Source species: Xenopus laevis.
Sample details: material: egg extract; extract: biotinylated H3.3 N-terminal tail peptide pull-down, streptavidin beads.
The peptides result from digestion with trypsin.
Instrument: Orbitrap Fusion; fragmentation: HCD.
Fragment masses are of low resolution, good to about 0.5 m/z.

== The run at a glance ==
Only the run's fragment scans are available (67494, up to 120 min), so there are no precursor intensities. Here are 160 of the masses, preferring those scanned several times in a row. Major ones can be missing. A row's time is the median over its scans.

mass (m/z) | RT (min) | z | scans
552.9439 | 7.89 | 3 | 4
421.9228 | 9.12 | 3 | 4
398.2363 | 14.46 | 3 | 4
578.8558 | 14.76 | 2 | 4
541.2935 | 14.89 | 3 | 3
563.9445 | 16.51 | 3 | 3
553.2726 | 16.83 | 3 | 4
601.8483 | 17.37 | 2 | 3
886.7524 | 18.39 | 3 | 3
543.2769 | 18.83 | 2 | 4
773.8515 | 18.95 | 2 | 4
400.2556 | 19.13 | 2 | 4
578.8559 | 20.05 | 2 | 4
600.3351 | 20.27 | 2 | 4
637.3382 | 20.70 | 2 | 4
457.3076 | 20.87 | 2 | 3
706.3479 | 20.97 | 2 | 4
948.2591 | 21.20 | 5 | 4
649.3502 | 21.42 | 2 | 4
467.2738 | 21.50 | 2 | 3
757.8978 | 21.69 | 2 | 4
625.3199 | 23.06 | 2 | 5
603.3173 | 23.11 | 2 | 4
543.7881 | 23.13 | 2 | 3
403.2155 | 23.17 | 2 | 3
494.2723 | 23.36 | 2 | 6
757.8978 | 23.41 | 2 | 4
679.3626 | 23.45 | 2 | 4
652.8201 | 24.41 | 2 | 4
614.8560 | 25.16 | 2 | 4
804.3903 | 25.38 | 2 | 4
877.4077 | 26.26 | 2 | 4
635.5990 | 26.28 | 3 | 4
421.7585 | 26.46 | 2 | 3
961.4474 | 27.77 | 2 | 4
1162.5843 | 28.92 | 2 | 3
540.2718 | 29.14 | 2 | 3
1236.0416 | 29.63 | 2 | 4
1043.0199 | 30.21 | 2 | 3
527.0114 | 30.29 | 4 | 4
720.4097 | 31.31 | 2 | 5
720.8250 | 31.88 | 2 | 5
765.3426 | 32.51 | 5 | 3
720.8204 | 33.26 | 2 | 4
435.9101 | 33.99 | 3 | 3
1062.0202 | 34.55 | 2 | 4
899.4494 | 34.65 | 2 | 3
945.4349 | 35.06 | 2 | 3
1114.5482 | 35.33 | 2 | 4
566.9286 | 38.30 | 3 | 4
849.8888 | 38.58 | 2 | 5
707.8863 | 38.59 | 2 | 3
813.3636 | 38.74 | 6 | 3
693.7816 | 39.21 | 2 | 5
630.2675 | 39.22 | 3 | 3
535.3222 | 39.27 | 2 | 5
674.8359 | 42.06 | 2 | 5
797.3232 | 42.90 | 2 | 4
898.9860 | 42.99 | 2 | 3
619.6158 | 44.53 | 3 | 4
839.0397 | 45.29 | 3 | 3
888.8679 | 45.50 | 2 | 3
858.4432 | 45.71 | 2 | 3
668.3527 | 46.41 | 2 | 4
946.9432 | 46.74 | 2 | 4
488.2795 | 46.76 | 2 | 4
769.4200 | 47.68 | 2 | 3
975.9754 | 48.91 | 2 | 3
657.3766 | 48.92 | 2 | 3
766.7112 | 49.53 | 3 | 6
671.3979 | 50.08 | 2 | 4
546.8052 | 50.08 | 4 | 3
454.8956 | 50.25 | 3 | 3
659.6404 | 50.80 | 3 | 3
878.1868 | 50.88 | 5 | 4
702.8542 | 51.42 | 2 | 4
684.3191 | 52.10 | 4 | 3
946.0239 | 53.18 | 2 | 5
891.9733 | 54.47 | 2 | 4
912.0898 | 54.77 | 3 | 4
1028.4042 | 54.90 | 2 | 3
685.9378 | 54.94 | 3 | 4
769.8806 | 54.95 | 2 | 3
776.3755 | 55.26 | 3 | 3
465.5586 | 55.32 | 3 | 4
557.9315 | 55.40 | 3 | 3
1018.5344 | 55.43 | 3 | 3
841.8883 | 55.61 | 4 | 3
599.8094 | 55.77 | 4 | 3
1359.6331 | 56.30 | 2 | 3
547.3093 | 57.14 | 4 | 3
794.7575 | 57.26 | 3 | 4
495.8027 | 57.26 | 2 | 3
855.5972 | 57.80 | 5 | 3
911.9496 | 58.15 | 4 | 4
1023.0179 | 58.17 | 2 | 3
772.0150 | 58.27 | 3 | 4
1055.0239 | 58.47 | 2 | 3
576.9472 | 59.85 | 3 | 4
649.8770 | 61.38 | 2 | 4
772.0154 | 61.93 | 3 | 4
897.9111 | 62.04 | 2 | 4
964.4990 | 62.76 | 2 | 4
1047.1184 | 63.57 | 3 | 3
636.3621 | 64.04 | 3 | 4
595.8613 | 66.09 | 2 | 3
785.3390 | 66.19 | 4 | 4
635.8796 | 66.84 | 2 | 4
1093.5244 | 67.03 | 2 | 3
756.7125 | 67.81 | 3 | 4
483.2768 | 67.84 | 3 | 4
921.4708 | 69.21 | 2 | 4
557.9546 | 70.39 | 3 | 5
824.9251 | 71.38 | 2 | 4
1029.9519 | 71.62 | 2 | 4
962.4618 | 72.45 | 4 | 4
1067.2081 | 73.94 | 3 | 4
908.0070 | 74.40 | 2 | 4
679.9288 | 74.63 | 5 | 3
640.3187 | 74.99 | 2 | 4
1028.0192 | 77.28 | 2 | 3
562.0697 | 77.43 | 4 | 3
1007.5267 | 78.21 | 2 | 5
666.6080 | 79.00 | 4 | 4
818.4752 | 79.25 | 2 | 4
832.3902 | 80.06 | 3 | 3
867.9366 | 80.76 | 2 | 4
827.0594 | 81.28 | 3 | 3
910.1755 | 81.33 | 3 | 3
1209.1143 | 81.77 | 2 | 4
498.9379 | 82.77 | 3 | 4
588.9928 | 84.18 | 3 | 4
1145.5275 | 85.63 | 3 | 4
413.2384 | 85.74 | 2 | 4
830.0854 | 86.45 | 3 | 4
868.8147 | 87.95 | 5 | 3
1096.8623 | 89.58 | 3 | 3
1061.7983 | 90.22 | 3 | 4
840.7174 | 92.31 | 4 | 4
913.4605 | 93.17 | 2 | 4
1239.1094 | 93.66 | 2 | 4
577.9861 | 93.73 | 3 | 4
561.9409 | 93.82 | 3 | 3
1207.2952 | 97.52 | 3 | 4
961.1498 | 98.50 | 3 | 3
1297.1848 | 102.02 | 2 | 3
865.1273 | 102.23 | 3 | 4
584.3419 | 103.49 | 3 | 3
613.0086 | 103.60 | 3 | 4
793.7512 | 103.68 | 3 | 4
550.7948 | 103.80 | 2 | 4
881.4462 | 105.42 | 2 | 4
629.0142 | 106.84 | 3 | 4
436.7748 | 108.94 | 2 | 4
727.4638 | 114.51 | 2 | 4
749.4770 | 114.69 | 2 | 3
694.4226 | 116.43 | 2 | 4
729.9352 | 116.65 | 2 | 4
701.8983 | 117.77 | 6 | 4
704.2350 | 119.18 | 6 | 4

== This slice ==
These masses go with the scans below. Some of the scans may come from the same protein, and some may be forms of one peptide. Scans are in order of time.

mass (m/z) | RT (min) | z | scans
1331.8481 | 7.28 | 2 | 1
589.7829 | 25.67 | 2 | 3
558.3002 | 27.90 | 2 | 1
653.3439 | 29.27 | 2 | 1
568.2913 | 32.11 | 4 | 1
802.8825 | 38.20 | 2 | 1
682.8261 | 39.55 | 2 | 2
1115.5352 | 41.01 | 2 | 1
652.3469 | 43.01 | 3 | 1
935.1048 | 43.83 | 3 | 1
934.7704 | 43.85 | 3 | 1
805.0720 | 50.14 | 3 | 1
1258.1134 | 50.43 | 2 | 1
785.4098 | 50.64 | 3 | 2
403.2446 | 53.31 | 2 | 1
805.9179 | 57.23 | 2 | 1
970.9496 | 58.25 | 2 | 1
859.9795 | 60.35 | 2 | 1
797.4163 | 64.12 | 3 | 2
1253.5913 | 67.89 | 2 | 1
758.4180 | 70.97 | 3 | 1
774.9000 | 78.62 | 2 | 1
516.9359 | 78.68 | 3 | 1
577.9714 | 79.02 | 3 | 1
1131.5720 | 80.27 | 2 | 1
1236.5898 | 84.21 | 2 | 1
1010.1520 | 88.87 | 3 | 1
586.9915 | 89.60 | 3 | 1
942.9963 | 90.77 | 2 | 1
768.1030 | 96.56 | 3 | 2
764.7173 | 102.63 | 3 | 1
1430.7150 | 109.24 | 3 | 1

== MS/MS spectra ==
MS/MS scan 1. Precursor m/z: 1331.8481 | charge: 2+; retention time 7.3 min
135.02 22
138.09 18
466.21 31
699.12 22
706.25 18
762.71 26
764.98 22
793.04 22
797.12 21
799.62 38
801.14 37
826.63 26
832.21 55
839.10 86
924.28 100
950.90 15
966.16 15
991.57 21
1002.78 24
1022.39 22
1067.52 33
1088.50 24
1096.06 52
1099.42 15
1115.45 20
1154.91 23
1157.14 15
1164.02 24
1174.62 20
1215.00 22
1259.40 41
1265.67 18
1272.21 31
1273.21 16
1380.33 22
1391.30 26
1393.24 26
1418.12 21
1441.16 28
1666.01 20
Marked peaks: none made
Best candidate: unidentified

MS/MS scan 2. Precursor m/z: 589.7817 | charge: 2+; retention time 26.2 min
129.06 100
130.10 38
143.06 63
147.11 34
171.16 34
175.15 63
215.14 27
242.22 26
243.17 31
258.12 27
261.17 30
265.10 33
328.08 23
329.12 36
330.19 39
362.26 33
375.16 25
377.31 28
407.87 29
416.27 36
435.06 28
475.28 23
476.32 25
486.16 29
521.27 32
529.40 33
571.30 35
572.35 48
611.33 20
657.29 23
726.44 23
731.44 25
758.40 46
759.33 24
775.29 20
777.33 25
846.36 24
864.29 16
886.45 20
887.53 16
Marked peaks:
  129.06 y1-H2O
  147.11 y1
  242.22 b2-H2O
  243.17 b2-NH3
  258.12 y2-NH3
  775.29 b7
  777.33 y6
  886.45 b8-H2O
Best candidate: QMAAMLEEQK - 0.90
From: peptidylprolyl isomerase (fkbp15.L, A0A8J0THH7)

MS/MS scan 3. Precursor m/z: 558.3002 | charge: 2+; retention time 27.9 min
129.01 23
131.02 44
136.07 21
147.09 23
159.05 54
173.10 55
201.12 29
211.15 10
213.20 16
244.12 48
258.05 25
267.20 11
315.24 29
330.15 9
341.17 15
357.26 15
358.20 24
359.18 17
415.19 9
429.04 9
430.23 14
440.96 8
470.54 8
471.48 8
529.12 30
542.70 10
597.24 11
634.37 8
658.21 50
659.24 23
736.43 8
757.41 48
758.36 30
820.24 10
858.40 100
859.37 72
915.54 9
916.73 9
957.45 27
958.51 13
Marked peaks:
  129.01 y1-H2O
  131.02 a2
  147.09 y1
  159.05 b2
  244.12 y2
  258.05 b3
  315.24 y3
  330.15 y6++
  341.17 b4-H2O
  359.18 b4
  430.23 y4
  529.12 y5
  658.21 y6
  659.24 y6 iso1
  757.41 y7
  758.36 y7 iso1
  858.40 y8
  957.45 y9
  958.51 y9 iso1
Best candidate: SAVTVEVDAPK - 0.99
From: Keratin, type I cytoskeletal 18-B (krt18-b, Q7SY65) (or a close relative)

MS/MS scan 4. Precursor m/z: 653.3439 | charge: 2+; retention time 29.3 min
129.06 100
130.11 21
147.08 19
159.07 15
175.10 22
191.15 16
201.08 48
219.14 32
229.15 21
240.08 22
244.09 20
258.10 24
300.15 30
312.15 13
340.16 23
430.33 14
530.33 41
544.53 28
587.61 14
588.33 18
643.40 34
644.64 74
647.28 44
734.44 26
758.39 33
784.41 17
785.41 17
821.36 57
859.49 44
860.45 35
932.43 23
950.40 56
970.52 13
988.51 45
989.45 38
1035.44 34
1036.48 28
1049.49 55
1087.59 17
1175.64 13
Marked peaks:
  129.06 y1-H2O
  147.08 y1
  191.15 a2
  201.08 b2-H2O
  219.14 b2
  300.15 b3-H2O
  430.33 y8++
  530.33 y5
  544.53 y10++
  643.40 y6
  644.64 parent-H2O++
  758.39 y7
  859.49 y8
  970.52 y9-H2O
  988.51 y9
  1087.59 y10
Best candidate: MSVETDIGGLRK - 0.99
From: Keratin, type I cytoskeletal 18-B (krt18-b, Q7SY65) (or a close relative)

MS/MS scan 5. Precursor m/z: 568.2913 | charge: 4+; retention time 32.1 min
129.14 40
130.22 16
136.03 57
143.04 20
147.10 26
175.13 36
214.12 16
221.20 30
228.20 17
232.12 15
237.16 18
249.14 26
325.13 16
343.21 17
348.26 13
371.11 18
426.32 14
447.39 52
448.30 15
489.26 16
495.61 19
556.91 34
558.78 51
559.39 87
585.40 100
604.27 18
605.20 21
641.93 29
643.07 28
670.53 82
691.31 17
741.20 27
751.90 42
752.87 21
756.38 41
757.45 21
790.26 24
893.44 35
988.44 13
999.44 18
Marked peaks:
  136.03 immonium Y
  175.13 y1
  214.12 y2-H2O
  232.12 y2
  343.21 y3-H2O
  371.11 y6++
  426.32 a4
  447.39 y12+++
  489.26 y4
  556.91 y9++
  585.40 y10++
  604.27 y5
  641.93 y11++
  670.53 y12++
  741.20 y6
  751.90 y13++
  756.38 b14-H2O++
  988.44 b9
  999.44 y8
Best candidate: DKPLNVTYGIGIEEHDKEGR - 0.99
From: exodeoxyribonuclease III (XELAEV_18010314mg, A0A974I1U5)

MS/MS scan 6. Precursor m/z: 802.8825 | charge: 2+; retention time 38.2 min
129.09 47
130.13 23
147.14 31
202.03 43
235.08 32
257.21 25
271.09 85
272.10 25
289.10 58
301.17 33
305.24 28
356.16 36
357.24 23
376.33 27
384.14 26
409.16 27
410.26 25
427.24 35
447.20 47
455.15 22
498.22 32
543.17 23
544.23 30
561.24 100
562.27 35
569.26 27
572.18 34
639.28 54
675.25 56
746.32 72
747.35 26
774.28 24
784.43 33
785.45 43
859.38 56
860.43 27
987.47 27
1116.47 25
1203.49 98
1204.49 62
Marked peaks:
  129.09 y1-H2O
  147.14 y1
  202.03 b2
  271.09 b3-H2O
  289.10 b3
  384.14 b4-H2O
  447.20 y4-NH3
  543.17 y5-H2O
  544.23 y5-NH3
  561.24 y5
  562.27 y5 iso1
  675.25 y6
  746.32 y7
  747.35 y7 iso1
  859.38 y8
  860.43 y8 iso1
  987.47 y9
  1116.47 y10
  1203.49 y11
  1204.49 y11 iso1
Best candidate: SNSISEQLANPDMAK - 0.99
From: peptidylprolyl isomerase (fkbp15.L, A0A8J0THH7)

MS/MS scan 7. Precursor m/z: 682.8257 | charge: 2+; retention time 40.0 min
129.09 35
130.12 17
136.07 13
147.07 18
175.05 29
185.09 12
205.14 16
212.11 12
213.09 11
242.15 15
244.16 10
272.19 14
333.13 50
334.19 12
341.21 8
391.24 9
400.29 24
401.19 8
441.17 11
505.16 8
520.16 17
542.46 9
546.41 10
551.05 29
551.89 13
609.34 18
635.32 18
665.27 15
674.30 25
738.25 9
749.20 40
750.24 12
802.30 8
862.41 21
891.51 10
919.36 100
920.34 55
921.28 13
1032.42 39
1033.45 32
Marked peaks:
  175.05 y1
  205.14 b2
  333.13 b3
  391.24 y3
  520.16 y4
  609.34 y11++
  635.32 y5
  749.20 y6
  750.24 y6 iso1
  862.41 y7
  919.36 y8
  920.34 y8 iso1
  1032.42 y9
Best candidate: FGQLGLNDETDR - 0.99
From: HECT-type E3 ubiquitin transferase (herc4.L, A0A8J1L591)

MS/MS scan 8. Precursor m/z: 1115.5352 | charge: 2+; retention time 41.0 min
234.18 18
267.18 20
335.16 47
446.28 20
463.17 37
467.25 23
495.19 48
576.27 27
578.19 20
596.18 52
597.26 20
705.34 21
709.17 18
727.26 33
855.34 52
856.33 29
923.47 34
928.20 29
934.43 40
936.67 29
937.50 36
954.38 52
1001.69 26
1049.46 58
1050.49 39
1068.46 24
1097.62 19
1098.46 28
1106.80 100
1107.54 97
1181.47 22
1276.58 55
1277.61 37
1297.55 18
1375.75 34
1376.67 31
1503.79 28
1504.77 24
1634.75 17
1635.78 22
Marked peaks:
  234.18 y2
  335.16 y3
  463.17 y4
  467.25 a4
  495.19 b4
  576.27 y5
  578.19 b5-H2O
  596.18 b5
  597.26 b5 iso1
  705.34 y6
  709.17 b6-H2O
  727.26 b6
  855.34 b7
  856.33 b7 iso1
  928.20 y16-H2O++
  934.43 y8
  954.38 b8
  1001.69 y17++
  1049.46 y9
  1050.49 y9 iso1
  1068.46 b9
  1106.80 parent-H2O++
  1181.47 b10
  1276.58 y11
  1277.61 y11 iso1
  1375.75 y12
  1376.67 y12 iso1
  1503.79 y13
  1504.77 y13 iso1
  1634.75 y14
  1635.78 y14 iso1
Best candidate: VEEHTMQVNIDTQELQTSK - 0.99
From: Keratin, type I cytoskeletal 18-B (krt18-b, Q7SY65) (or a close relative)

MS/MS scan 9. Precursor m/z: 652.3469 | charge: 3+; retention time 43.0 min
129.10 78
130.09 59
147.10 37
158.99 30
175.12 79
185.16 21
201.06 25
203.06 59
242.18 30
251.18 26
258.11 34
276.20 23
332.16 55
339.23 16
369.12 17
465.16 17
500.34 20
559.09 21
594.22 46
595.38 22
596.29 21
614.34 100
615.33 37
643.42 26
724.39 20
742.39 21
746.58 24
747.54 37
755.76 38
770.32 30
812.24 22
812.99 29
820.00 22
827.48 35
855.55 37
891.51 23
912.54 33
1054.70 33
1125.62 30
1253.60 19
Marked peaks:
  129.10 y1-H2O
  147.10 y1
  175.12 a2
  185.16 b2-H2O
  203.06 b2
  258.11 y2-H2O
  276.20 y2
  332.16 b3
  500.34 y4-NH3
  614.34 y5
  615.33 y5 iso1
  724.39 y6-H2O
  742.39 y6
  755.76 y13++
  812.24 y14++ or b7-H2O
  855.55 y7
  912.54 y16++
  1054.70 y9
  1125.62 y10
  1253.60 y11
Best candidate: MAELQEQAAQLQPLKEK - 0.99
From: peptidylprolyl isomerase (fkbp15.L, A0A8J0THH7)

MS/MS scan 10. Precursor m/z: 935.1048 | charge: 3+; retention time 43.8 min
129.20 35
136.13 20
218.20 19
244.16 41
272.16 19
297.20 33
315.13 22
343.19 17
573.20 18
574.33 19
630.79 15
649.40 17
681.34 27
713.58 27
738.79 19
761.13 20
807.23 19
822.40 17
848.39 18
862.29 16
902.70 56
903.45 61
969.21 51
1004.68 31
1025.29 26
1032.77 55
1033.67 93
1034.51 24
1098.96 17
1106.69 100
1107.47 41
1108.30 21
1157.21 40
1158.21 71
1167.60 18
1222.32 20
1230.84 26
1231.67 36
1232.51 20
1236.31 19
Marked peaks:
  136.13 immonium Y
  244.16 b3
  272.16 y2
  315.13 a4
  343.19 b4
  573.20 b6-H2O
  681.34 y12++
  848.39 b9-H2O or y7-NH3
  969.21 y18++
  1004.68 y19++
  1032.77 y20++
  1106.69 y21++
  1157.21 y22++
  1167.60 y10
  1230.84 y23++
Best candidate: EGGVFTFGAGGYGQLGHNSTNHEVNPR isolated at M+1 - 0.90
From: HECT-type E3 ubiquitin transferase (herc4.L, A0A8J1L591)

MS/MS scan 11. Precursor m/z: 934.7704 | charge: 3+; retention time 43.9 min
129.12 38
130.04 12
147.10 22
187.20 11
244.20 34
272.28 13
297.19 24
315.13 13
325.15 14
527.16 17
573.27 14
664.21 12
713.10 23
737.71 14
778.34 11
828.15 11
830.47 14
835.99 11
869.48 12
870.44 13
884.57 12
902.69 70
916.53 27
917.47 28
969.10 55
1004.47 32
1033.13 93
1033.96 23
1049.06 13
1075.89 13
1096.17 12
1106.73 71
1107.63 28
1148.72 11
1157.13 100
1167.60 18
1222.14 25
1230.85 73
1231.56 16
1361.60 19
Marked peaks:
  187.20 b2
  244.20 b3
  272.28 y2
  315.13 a4
  325.15 b4-H2O
  573.27 b6-H2O
  737.71 y13++
  830.47 y15++
  969.10 y18++
  1004.47 y19++
  1033.13 y20++
  1106.73 y21++
  1157.13 y22++
  1167.60 y10
  1230.85 y23++
  1361.60 y12
Best candidate: EGGVFTFGAGGYGQLGHNSTNHEVNPR - 0.99
From: HECT-type E3 ubiquitin transferase (herc4.L, A0A8J1L591)

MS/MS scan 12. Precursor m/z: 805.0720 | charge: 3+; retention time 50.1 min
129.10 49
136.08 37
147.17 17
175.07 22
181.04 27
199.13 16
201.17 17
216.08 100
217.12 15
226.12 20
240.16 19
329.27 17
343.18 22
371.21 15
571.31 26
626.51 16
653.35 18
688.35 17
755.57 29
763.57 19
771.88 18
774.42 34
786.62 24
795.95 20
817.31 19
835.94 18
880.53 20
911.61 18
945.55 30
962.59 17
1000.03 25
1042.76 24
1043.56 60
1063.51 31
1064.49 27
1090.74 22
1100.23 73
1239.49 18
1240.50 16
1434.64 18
Marked peaks:
  129.10 y1-H2O
  147.17 y1
  199.13 b2-NH3
  216.08 b2
  329.27 b3
  371.21 y3
  688.35 y6
  817.31 y7
  945.55 y8
  962.59 b9-H2O
  1042.76 y18++
  1090.74 b19++ or y19-H2O++
Best candidate: SQLSSLQVHFLEVQETSEHSK - 0.90
From: peptidylprolyl isomerase (fkbp15.L, A0A8J0THH7)

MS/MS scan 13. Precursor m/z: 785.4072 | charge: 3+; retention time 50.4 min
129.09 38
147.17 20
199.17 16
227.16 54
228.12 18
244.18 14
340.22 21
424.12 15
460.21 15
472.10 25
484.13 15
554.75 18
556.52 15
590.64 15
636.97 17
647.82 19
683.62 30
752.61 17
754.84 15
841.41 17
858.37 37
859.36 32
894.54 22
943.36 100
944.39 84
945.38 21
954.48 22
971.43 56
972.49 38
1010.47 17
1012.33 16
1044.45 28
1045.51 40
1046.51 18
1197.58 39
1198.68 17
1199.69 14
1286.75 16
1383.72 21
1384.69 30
Marked peaks:
  129.09 y1-H2O or b2++
  147.17 y1
  424.12 b4-NH3 or y7++
  460.21 y4
  472.10 y8++
  754.84 b14++
  841.41 b8-NH3 or y15-NH3++
  858.37 b8
  943.36 y8
  954.48 b9-NH3
  971.43 b9
  972.49 b9 iso1
  1044.45 y9
  1197.58 b11
  1198.68 b11 iso1
  1383.72 y12
Best candidate: KQALESSNLPEITPEEQLAEK - 0.99
From: Eukaryotic translation initiation factor 3 subunit J (eif3j, Q6INR1)

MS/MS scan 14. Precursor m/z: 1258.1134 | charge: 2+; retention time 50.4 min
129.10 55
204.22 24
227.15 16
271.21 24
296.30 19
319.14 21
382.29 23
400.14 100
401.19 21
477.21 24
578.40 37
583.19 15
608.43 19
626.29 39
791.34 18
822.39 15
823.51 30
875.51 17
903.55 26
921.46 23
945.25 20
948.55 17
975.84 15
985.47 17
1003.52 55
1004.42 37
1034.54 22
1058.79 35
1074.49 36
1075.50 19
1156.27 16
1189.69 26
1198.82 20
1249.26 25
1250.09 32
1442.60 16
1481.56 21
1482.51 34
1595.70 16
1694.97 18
Marked peaks:
  129.10 y1-H2O
  204.22 y2
  271.21 b3
  319.14 y3
  382.29 b4-H2O
  400.14 b4
  401.19 b4 iso1
  477.21 y5
  578.40 y6
  608.43 b6-H2O
  626.29 b6
  791.34 y8
  822.39 b8
  903.55 b9-H2O
  921.46 b9
  945.25 y18++
  985.47 y10-H2O
  1003.52 y10
  1004.42 y10 iso1
  1034.54 b10
  1058.79 y20++
  1074.49 y11
  1075.50 y11 iso1
  1189.69 y12
  1249.26 parent-H2O++
  1250.09 parent-NH3++
  1481.56 y14
Best candidate: AAKEPEPVVLYEDAPDNVTSADGK - 0.99
From: exodeoxyribonuclease III (XELAEV_18010314mg, A0A974I1U5)

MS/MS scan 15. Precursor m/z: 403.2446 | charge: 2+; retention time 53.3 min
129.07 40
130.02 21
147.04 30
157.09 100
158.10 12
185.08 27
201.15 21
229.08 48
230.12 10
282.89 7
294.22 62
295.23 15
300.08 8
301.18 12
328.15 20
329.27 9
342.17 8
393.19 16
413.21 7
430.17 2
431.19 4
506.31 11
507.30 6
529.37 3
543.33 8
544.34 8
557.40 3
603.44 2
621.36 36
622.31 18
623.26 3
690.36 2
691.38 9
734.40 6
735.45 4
Marked peaks:
  129.07 y1-H2O
  147.04 y1
  157.09 a2
  185.08 b2
  294.22 y2
  300.08 b3
  393.19 y3
  413.21 b4
  506.31 y4
  603.44 y5-H2O
  621.36 y5
  622.31 y5 iso1
  734.40 y6
  735.45 y6 iso1
Best candidate: ALDLVFK - 0.99
From: HBS1-like protein (hbs1l.L, Q6GNS6)

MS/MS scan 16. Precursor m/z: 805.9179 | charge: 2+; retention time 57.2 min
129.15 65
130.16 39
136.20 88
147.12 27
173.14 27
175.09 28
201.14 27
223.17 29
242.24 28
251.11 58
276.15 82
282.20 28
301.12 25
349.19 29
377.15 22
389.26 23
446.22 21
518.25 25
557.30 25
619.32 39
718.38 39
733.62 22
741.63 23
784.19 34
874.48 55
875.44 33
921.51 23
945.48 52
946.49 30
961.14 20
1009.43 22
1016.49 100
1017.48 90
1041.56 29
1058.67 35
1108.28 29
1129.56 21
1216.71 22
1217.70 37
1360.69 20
Marked peaks:
  223.17 a2
  251.11 b2
  276.15 y2
  377.15 b4-H2O
  389.26 y3
  518.25 y4
  619.32 y5
  718.38 y6
  874.48 y8
  875.44 y8 iso1
  945.48 y9
  946.49 y9 iso1
  1016.49 y10
  1129.56 y11
  1216.71 y12
  1360.69 y14
Best candidate: YSGSSIAAGVVTEIKE - 0.99
From: HBS1-like protein (hbs1l.L, Q6GNS6)

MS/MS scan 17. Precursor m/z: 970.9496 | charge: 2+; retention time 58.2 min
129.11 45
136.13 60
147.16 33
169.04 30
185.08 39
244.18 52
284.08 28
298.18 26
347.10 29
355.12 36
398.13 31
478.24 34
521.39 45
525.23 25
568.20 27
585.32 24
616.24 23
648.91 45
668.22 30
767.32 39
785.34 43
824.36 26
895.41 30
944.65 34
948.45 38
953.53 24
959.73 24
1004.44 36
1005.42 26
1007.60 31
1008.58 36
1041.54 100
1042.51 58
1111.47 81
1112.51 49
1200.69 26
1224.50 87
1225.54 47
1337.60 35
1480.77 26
Marked peaks:
  129.11 y1-H2O
  136.13 immonium Y
  147.16 y1
  244.18 b2
  347.10 y3
  398.13 b4-H2O
  478.24 y4
  948.45 y8
  1111.47 y9
  1112.51 y9 iso1
  1224.50 y10
  1225.54 y10 iso1
  1337.60 y11
Best candidate: NEDGSTIIYENNLMAEK - 0.99
From: Zona pellucida sperm-binding protein 4 (LOC108707913, A0A1L8HCZ2)

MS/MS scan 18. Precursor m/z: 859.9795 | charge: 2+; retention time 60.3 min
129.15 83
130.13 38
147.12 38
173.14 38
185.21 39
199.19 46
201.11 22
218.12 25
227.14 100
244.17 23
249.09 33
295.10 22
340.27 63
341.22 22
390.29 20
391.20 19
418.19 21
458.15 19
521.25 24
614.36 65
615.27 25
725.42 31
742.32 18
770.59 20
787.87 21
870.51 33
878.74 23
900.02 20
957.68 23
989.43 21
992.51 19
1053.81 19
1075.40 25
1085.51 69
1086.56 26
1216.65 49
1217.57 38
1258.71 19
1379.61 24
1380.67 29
Marked peaks:
  129.15 y1-H2O
  147.12 y1
  199.19 a2
  201.11 y2-NH3
  218.12 y2
  227.14 b2
  340.27 b3
  418.19 y4
  614.36 y6
  615.27 y6 iso1
  725.42 y7-NH3
  742.32 y7
  870.51 y8
  1085.51 y10
  1086.56 y10 iso1
  1216.65 y11
  1217.57 y11 iso1
  1379.61 y12
Best candidate: ILLYMSQQQPVTVAK - 0.99
From: peptidylprolyl isomerase (fkbp15.L, A0A8J0THH7)

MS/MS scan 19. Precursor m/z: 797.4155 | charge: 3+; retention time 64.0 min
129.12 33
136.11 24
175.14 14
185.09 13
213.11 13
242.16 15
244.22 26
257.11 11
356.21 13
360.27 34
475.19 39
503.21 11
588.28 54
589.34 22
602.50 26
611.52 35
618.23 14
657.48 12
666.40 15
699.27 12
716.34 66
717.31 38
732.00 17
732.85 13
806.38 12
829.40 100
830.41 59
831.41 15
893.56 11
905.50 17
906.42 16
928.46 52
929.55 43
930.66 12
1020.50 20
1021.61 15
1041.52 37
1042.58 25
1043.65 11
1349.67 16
Marked peaks:
  129.12 b2++
  175.14 y1
  257.11 b2
  356.21 b3
  360.27 y3
  475.19 y4
  503.21 b4
  588.28 y5
  589.34 y5 iso1
  602.50 b11-H2O++
  611.52 b11++
  618.23 b5
  666.40 b12-H2O++
  699.27 y6-NH3
  716.34 y6
  717.31 y6 iso1
  732.00 b13++
  806.38 b7
  829.40 y7
  830.41 y7 iso1
  905.50 b8
  928.46 y8
  1020.50 b9
  1021.61 b9 iso1
  1041.52 y9
  1042.58 y9 iso1
  1349.67 b12
Best candidate: KQVFDSTVDNSQLVLQIDNAR - 0.99
From: Keratin, type I cytoskeletal 18-B (krt18-b, Q7SY65) (or a close relative)

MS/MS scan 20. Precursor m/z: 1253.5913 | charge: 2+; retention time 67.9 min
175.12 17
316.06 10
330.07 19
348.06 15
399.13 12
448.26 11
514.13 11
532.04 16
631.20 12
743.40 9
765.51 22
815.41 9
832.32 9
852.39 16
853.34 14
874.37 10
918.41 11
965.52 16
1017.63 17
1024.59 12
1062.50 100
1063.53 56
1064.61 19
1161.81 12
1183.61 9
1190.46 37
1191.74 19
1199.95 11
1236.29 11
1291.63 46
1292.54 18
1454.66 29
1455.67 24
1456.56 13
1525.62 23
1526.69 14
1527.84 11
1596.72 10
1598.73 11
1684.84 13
Marked peaks:
  175.12 y1
  330.07 b3-H2O
  348.06 b3
  631.20 b6-H2O
  765.51 y6
  852.39 y7
  965.52 y8
  1062.50 y9
  1063.53 y9 iso1
  1190.46 y10
  1291.63 y11
  1292.54 y11 iso1
  1454.66 y12
  1455.67 y12 iso1
  1525.62 y13
  1526.69 y13 iso1
  1596.72 y14
Best candidate: MSEVTTSSSAAYTQPLSSNEIFR - 0.99
From: DNA-directed RNA polymerase III subunit RPC3 (polr3c.S, Q6DJJ8)

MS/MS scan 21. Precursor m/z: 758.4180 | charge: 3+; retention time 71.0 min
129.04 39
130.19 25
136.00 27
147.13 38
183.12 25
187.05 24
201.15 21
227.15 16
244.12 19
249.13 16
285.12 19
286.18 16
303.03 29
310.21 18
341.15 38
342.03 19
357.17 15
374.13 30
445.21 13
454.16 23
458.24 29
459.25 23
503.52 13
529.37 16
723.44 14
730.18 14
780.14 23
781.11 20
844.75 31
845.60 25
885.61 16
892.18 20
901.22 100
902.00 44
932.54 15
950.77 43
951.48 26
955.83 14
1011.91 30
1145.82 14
Marked peaks:
  129.04 y1-H2O
  136.00 immonium Y
  147.13 y1
  285.12 b3-H2O
  303.03 b3
  310.21 y2
  357.17 b4-NH3
  374.13 b4
  445.21 a5
  529.37 b10++
  723.44 y12++
  780.14 y13++
  844.75 y14++
  892.18 y15-H2O++
  901.22 y15++
  932.54 y8
  950.77 y16++
Best candidate: GMNAVIELQTQRPIAVELYK - 0.90
From: HBS1-like protein (hbs1l.L, Q6GNS6)

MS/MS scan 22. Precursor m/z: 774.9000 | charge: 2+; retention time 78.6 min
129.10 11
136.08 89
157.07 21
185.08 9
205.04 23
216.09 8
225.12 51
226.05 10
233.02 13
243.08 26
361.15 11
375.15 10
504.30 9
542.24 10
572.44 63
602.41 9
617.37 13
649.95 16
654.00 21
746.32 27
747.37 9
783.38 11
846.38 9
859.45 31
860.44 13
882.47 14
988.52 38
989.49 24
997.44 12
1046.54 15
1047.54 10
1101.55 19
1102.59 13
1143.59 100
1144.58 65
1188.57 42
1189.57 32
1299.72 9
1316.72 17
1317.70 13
Marked peaks:
  157.07 y1-H2O
  205.04 a2
  233.02 b2
  361.15 b3
  375.15 y3
  504.30 y4
  542.24 y9-H2O++
  617.37 y5
  649.95 y11-H2O++
  746.32 y6
  747.37 y6 iso1
  859.45 y7
  860.44 y7 iso1
  988.52 y8
  989.49 y8 iso1
  1101.55 y9
  1102.59 y9 iso1
  1188.57 y10
  1189.57 y10 iso1
  1299.72 y11-NH3
  1316.72 y11
  1317.70 y11 iso1
Best candidate: TMQSLEIELESLR - 0.99
From: Keratin, type I cytoskeletal 18-B (krt18-b, Q7SY65) (or a close relative)

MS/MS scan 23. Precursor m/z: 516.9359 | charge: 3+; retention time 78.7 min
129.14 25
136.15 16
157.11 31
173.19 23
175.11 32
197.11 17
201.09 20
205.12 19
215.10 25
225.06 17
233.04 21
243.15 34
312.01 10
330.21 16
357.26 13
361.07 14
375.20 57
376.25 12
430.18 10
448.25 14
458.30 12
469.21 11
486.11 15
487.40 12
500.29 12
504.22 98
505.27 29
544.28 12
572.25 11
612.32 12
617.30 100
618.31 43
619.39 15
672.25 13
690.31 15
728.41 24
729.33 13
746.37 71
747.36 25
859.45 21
The same neutral mass as scan 22, in a different charge state and at about the same time. Shared peaks include scan 22's b2, b3, y3, y4, y5, y6 and y7.
Marked peaks:
  157.11 y1-H2O
  175.11 y1
  205.12 a2
  215.10 b2-H2O
  233.04 b2
  361.07 b3
  375.20 y3
  376.25 y3 iso1
  430.18 y7++ or b4-H2O
  448.25 b4
  504.22 y4
  505.27 y4 iso1
  544.28 b5-NH3
  617.30 y5
  618.31 y5 iso1
  672.25 b6-H2O
  690.31 b6
  728.41 y6-H2O
  729.33 y6-H2O iso1
  746.37 y6
  747.36 y6 iso1
  859.45 y7
Best candidate: TMQSLEIELESLR - 0.99
From: Keratin, type I cytoskeletal 18-B (krt18-b, Q7SY65) (or a close relative)

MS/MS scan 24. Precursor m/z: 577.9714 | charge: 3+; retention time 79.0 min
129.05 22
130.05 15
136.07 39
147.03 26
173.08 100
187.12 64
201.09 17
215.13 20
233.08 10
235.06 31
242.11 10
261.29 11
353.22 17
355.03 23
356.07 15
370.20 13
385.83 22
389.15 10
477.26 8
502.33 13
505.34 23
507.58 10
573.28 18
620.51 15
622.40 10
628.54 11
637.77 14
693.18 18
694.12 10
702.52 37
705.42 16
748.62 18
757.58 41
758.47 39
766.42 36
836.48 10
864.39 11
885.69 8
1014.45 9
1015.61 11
Marked peaks:
  129.05 y1-H2O
  147.03 y1
  173.08 a2
  187.12 y3++
  201.09 b2
  242.11 y2-H2O
  385.83 y6++
  573.28 y9++
  637.77 y10++
  702.52 y11++
  757.58 y12-H2O++
  766.42 y12++
  885.69 y7
  1014.45 y8
Best candidate: SLQEEMEDLRQILK - 0.99
From: peptidylprolyl isomerase (fkbp15.L, A0A8J0THH7)

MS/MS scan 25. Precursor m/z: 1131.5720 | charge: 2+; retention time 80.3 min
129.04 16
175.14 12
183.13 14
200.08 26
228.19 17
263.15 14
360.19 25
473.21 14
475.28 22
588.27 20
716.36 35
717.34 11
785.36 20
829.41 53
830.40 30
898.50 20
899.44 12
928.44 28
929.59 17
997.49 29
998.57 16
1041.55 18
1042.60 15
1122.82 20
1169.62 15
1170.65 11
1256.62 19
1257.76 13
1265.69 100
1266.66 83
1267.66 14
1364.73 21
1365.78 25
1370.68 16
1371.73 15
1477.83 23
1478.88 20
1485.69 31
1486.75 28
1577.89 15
Compared with scan 19, the neutral mass is about 128.10 Da lighter. Shared peaks include that scan's y1, y3, y4, y5, y6, y7, y8 and y9. Moved by the same mass: that scan's b3 to 228.19 (b2 here).
Marked peaks:
  175.14 y1
  200.08 a2
  228.19 b2
  360.19 y3
  473.21 b4-NH3
  475.28 y4
  588.27 y5
  716.36 y6
  717.34 y6 iso1
  829.41 y7
  830.40 y7 iso1
  928.44 y8
  929.59 y8 iso1
  1041.55 y9
  1042.60 y9 iso1
  1122.82 parent-H2O++
  1169.62 y10
  1170.65 y10 iso1
  1256.62 y11
  1257.76 y11 iso1
  1370.68 y12
  1371.73 y12 iso1
  1485.69 y13
  1486.75 y13 iso1
Best candidate: QVFDSTVDNSQLVLQIDNAR - 0.99
From: Keratin, type I cytoskeletal 18-B (krt18-b, Q7SY65) (or a close relative)

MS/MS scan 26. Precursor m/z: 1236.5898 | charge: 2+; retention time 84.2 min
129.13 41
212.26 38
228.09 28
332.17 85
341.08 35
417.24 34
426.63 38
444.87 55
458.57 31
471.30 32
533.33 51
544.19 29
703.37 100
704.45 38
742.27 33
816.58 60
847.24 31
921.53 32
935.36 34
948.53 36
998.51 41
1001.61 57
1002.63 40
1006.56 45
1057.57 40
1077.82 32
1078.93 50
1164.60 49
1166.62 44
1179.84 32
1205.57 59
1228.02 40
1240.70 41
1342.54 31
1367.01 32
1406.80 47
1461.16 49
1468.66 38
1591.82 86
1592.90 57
Marked peaks:
  129.13 y1-H2O
  332.17 b3
  417.24 a4
  533.33 y5
  703.37 y7
  704.45 y7 iso1
  816.58 y8
  1001.61 y10
  1002.63 y10 iso1
  1164.60 y11
  1406.80 y13
  1591.82 y15
  1592.90 y15 iso1
Best candidate: ESDIYSWGQNQYGQLGLGSEIK - 0.90
From: HECT-type E3 ubiquitin transferase (herc4.L, A0A8J1L591)

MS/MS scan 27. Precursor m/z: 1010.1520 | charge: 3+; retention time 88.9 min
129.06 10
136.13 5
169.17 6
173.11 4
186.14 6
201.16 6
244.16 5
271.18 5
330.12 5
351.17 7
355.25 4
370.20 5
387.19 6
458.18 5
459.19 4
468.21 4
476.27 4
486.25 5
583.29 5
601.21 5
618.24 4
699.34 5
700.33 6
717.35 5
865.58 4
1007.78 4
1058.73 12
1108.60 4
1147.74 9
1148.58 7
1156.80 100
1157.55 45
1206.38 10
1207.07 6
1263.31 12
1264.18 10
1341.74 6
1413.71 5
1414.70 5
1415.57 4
Marked peaks:
  129.06 y1-H2O
  173.11 a2
  186.14 y2-H2O
  201.16 b2
  330.12 b3-H2O
  351.17 y3
  387.19 b4-H2O
  476.27 a5
  486.25 b5-H2O
  601.21 b6-NH3
  618.24 b6
  699.34 b7-H2O
  717.35 b7
  865.58 y15++
  1058.73 y19++
  1147.74 y21-H2O++
  1156.80 y21++
  1206.38 y22++
  1263.31 y23++
  1413.71 y12
  1414.70 y26++
Best candidate: EAFGVNVPVTGIDAMNPSTREDFTEFGK - 0.90
From: Eukaryotic translation initiation factor 3 subunit J (eif3j, Q6INR1)

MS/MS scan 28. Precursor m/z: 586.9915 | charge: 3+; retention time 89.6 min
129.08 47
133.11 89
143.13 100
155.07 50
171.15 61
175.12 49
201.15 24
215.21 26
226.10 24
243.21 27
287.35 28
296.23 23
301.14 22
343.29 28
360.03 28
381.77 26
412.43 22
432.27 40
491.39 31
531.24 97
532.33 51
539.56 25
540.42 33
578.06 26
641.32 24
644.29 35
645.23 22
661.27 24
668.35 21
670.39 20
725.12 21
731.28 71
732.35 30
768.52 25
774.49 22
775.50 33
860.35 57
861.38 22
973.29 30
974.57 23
Marked peaks:
  143.13 a2
  171.15 b2
  175.12 y1
  301.14 a4
  343.29 b8++
  432.27 y3
  531.24 y4
  644.29 y5
  731.28 y6
  732.35 y6 iso1
  860.35 y7
  861.38 y7 iso1
  973.29 y8
Best candidate: AVASLATATLESLVQER - 0.99
From: DNA-directed RNA polymerase III subunit RPC3 (polr3c.S, Q6DJJ8)

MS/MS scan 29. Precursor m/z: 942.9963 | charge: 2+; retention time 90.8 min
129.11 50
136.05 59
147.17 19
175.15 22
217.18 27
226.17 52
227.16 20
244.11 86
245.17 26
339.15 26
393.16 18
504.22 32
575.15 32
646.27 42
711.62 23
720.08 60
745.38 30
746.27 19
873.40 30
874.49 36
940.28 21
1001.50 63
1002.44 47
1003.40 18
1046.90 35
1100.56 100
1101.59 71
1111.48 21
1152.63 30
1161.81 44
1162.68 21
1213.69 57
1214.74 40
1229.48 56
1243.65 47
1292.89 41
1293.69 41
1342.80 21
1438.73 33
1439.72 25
Marked peaks:
  175.15 y1
  217.18 a2
  504.22 y4
  575.15 y5
  646.27 y6
  720.08 y13++
  745.38 y7
  746.27 y7 iso1
  873.40 y8
  1001.50 y9
  1002.44 y9 iso1
  1100.56 y10
  1101.59 y10 iso1
  1213.69 y11
  1214.74 y11 iso1
  1438.73 y13
  1439.72 y13 iso1
Best candidate: LMDSPQIVQQVAASLER - 0.99
From: HECT-type E3 ubiquitin transferase (herc4.L, A0A8J1L591)

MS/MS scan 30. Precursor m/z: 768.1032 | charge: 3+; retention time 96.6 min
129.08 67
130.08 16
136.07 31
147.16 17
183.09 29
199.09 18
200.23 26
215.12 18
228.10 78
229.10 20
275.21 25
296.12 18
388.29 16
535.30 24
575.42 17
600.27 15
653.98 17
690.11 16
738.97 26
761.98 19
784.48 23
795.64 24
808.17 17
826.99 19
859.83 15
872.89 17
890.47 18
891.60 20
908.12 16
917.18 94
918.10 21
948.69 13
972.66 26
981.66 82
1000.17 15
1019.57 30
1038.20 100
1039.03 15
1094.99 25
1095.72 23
Marked peaks:
  129.08 y1-H2O
  147.16 y1
  228.10 b2
  275.21 y2
  388.29 y3
  535.30 y4
  738.97 y12++
  795.64 y13++
  859.83 y14++
  890.47 y7
  908.12 y15-H2O++
  917.18 y15++
  972.66 y16-H2O++
  981.66 y16++
  1019.57 y8
  1038.20 y17++
  1094.99 y18++
Best candidate: LNLENEIESLKEELIFLKK - 0.99
From: Keratin, type I cytoskeletal 18-B (krt18-b, Q7SY65) (or a close relative)

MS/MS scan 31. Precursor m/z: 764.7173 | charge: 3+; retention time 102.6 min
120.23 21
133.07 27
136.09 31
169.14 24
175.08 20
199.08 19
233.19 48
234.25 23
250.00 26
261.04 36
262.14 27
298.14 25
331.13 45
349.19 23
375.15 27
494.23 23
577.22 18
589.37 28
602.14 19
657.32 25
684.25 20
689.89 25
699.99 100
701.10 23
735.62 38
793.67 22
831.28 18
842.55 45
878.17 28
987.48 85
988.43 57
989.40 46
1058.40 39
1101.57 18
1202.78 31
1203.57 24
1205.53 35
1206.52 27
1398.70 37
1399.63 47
Marked peaks:
  120.23 immonium F
  136.09 immonium Y
  175.08 y1
  233.19 a2
  261.04 b2
  375.15 b3
  589.37 y4
  602.14 y9++
  699.99 y11++
  735.62 y12++
  842.55 y14++
  878.17 y15++
  1101.57 y8
  1202.78 y9
  1398.70 y11
Best candidate: LFNYAVDAPVTLFHDWVER - 0.99
From: NADH dehydrogenase [ubiquinone] 1 beta subcomplex subunit 10 (ndufb10.S, Q6GNS8)

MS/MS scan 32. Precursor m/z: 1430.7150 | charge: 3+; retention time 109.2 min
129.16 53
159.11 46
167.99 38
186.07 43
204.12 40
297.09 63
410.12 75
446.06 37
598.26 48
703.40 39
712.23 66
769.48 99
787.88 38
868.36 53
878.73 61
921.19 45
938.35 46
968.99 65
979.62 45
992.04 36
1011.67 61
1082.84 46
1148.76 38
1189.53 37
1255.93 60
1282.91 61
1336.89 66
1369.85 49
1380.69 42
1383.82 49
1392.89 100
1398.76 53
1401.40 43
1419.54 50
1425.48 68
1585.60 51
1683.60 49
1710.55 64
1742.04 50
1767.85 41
Marked peaks:
  159.11 immonium W
  186.07 b2
  598.26 y5
  703.40 b6
  712.23 y7
  769.48 y8
  1011.67 y10
  1255.93 y12
  1767.85 y17
Best candidate: QGQIIYTWQGDDSTKDEITASAILSAQLDEELGGGPVQVR isolated at M+1 - 0.60
From: Gelsolin (gsn, P14885), if the peptide is right

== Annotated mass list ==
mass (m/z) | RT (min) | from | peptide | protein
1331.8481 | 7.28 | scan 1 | unknown | -
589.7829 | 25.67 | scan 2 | QMAAMLEEQK | fkbp15.L
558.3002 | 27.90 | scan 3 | SAVTVEVDAPK | krt18-b (or a close relative)
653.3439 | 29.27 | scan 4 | MSVETDIGGLRK | krt18-b (or a close relative)
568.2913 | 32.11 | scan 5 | DKPLNVTYGIGIEEHDKEGR | exodeoxyribonuclease III (A0A974I1U5)
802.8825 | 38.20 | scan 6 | SNSISEQLANPDMAK | fkbp15.L
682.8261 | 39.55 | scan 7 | FGQLGLNDETDR | herc4.L
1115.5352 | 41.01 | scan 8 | VEEHTMQVNIDTQELQTSK | krt18-b (or a close relative)
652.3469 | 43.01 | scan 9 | MAELQEQAAQLQPLKEK | fkbp15.L
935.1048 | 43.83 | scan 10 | EGGVFTFGAGGYGQLGHNSTNHEVNPR isolated at M+1 | herc4.L
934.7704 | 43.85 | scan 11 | EGGVFTFGAGGYGQLGHNSTNHEVNPR | herc4.L
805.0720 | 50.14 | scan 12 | SQLSSLQVHFLEVQETSEHSK | fkbp15.L
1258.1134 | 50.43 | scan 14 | AAKEPEPVVLYEDAPDNVTSADGK | exodeoxyribonuclease III (A0A974I1U5)
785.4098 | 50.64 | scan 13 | KQALESSNLPEITPEEQLAEK | eif3j
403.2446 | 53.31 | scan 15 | ALDLVFK | hbs1l.L
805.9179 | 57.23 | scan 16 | YSGSSIAAGVVTEIKE | hbs1l.L
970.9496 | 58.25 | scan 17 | NEDGSTIIYENNLMAEK | Zona pellucida sperm-binding protein 4 (A0A1L8HCZ2)
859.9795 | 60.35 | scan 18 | ILLYMSQQQPVTVAK | fkbp15.L
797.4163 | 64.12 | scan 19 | KQVFDSTVDNSQLVLQIDNAR | krt18-b (or a close relative)
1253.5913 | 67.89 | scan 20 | MSEVTTSSSAAYTQPLSSNEIFR | polr3c.S
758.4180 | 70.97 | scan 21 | GMNAVIELQTQRPIAVELYK | hbs1l.L
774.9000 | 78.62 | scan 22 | TMQSLEIELESLR | krt18-b (or a close relative)
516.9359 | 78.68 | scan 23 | TMQSLEIELESLR | krt18-b (or a close relative)
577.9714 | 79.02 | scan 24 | SLQEEMEDLRQILK | fkbp15.L
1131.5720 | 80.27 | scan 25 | QVFDSTVDNSQLVLQIDNAR | krt18-b (or a close relative)
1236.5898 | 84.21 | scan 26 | ESDIYSWGQNQYGQLGLGSEIK | herc4.L
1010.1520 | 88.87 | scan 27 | EAFGVNVPVTGIDAMNPSTREDFTEFGK | eif3j
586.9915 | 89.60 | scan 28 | AVASLATATLESLVQER | polr3c.S
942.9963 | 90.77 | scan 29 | LMDSPQIVQQVAASLER | herc4.L
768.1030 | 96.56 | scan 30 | LNLENEIESLKEELIFLKK | krt18-b (or a close relative)
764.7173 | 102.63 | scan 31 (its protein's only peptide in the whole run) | LFNYAVDAPVTLFHDWVER | ndufb10.S (rests on one peptide)
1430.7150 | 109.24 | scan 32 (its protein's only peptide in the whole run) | QGQIIYTWQGDDSTKDEITASAILSAQLDEELGGGPVQVR isolated at M+1 (uncertain) | gsn, if the peptide is right (rests on one peptide)

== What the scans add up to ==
- Scans 2, 6, 9, 12, 18 and 24: 6 peptides of peptidylprolyl isomerase (fkbp15.L, A0A8J0THH7). These scans cover residues 109-123, 336-350, 685-705, 767-780, 824-833 and 857-873 of its 1246 residues.
- Scans 3, 4, 8, 19, 22, 23, 25 and 30: 7 peptides of Keratin, type I cytoskeletal 18-B (krt18-b, Q7SY65). These scans cover residues 140-160, 178-189, 199-217, 233-243, 277-295 and 304-316 of its 432 residues. 3 of the peptides could also come from a close relative.
- Scans 5 and 14: 2 peptides of exodeoxyribonuclease III (XELAEV_18010314mg, A0A974I1U5). These scans cover residues 67-90 and 169-188 of its 349 residues.
- Scans 7, 10, 11, 26 and 29: 4 peptides of HECT-type E3 ubiquitin transferase (herc4.L, A0A8J1L591). These scans cover residues 155-176, 219-230, 260-286 and 470-486 of its 1055 residues.
- Scans 13 and 27: 2 peptides of Eukaryotic translation initiation factor 3 subunit J (eif3j, Q6INR1). These scans cover residues 93-113 and 130-157 of its 255 residues.
- Scans 15, 16 and 21: 3 peptides of HBS1-like protein (hbs1l.L, Q6GNS6). These scans cover residues 117-123, 632-651 and 663-678 of its 678 residues.
- Scans 20 and 28: 2 peptides of DNA-directed RNA polymerase III subunit RPC3 (polr3c.S, Q6DJJ8). These scans cover residues 268-290 and 336-352 of its 529 residues.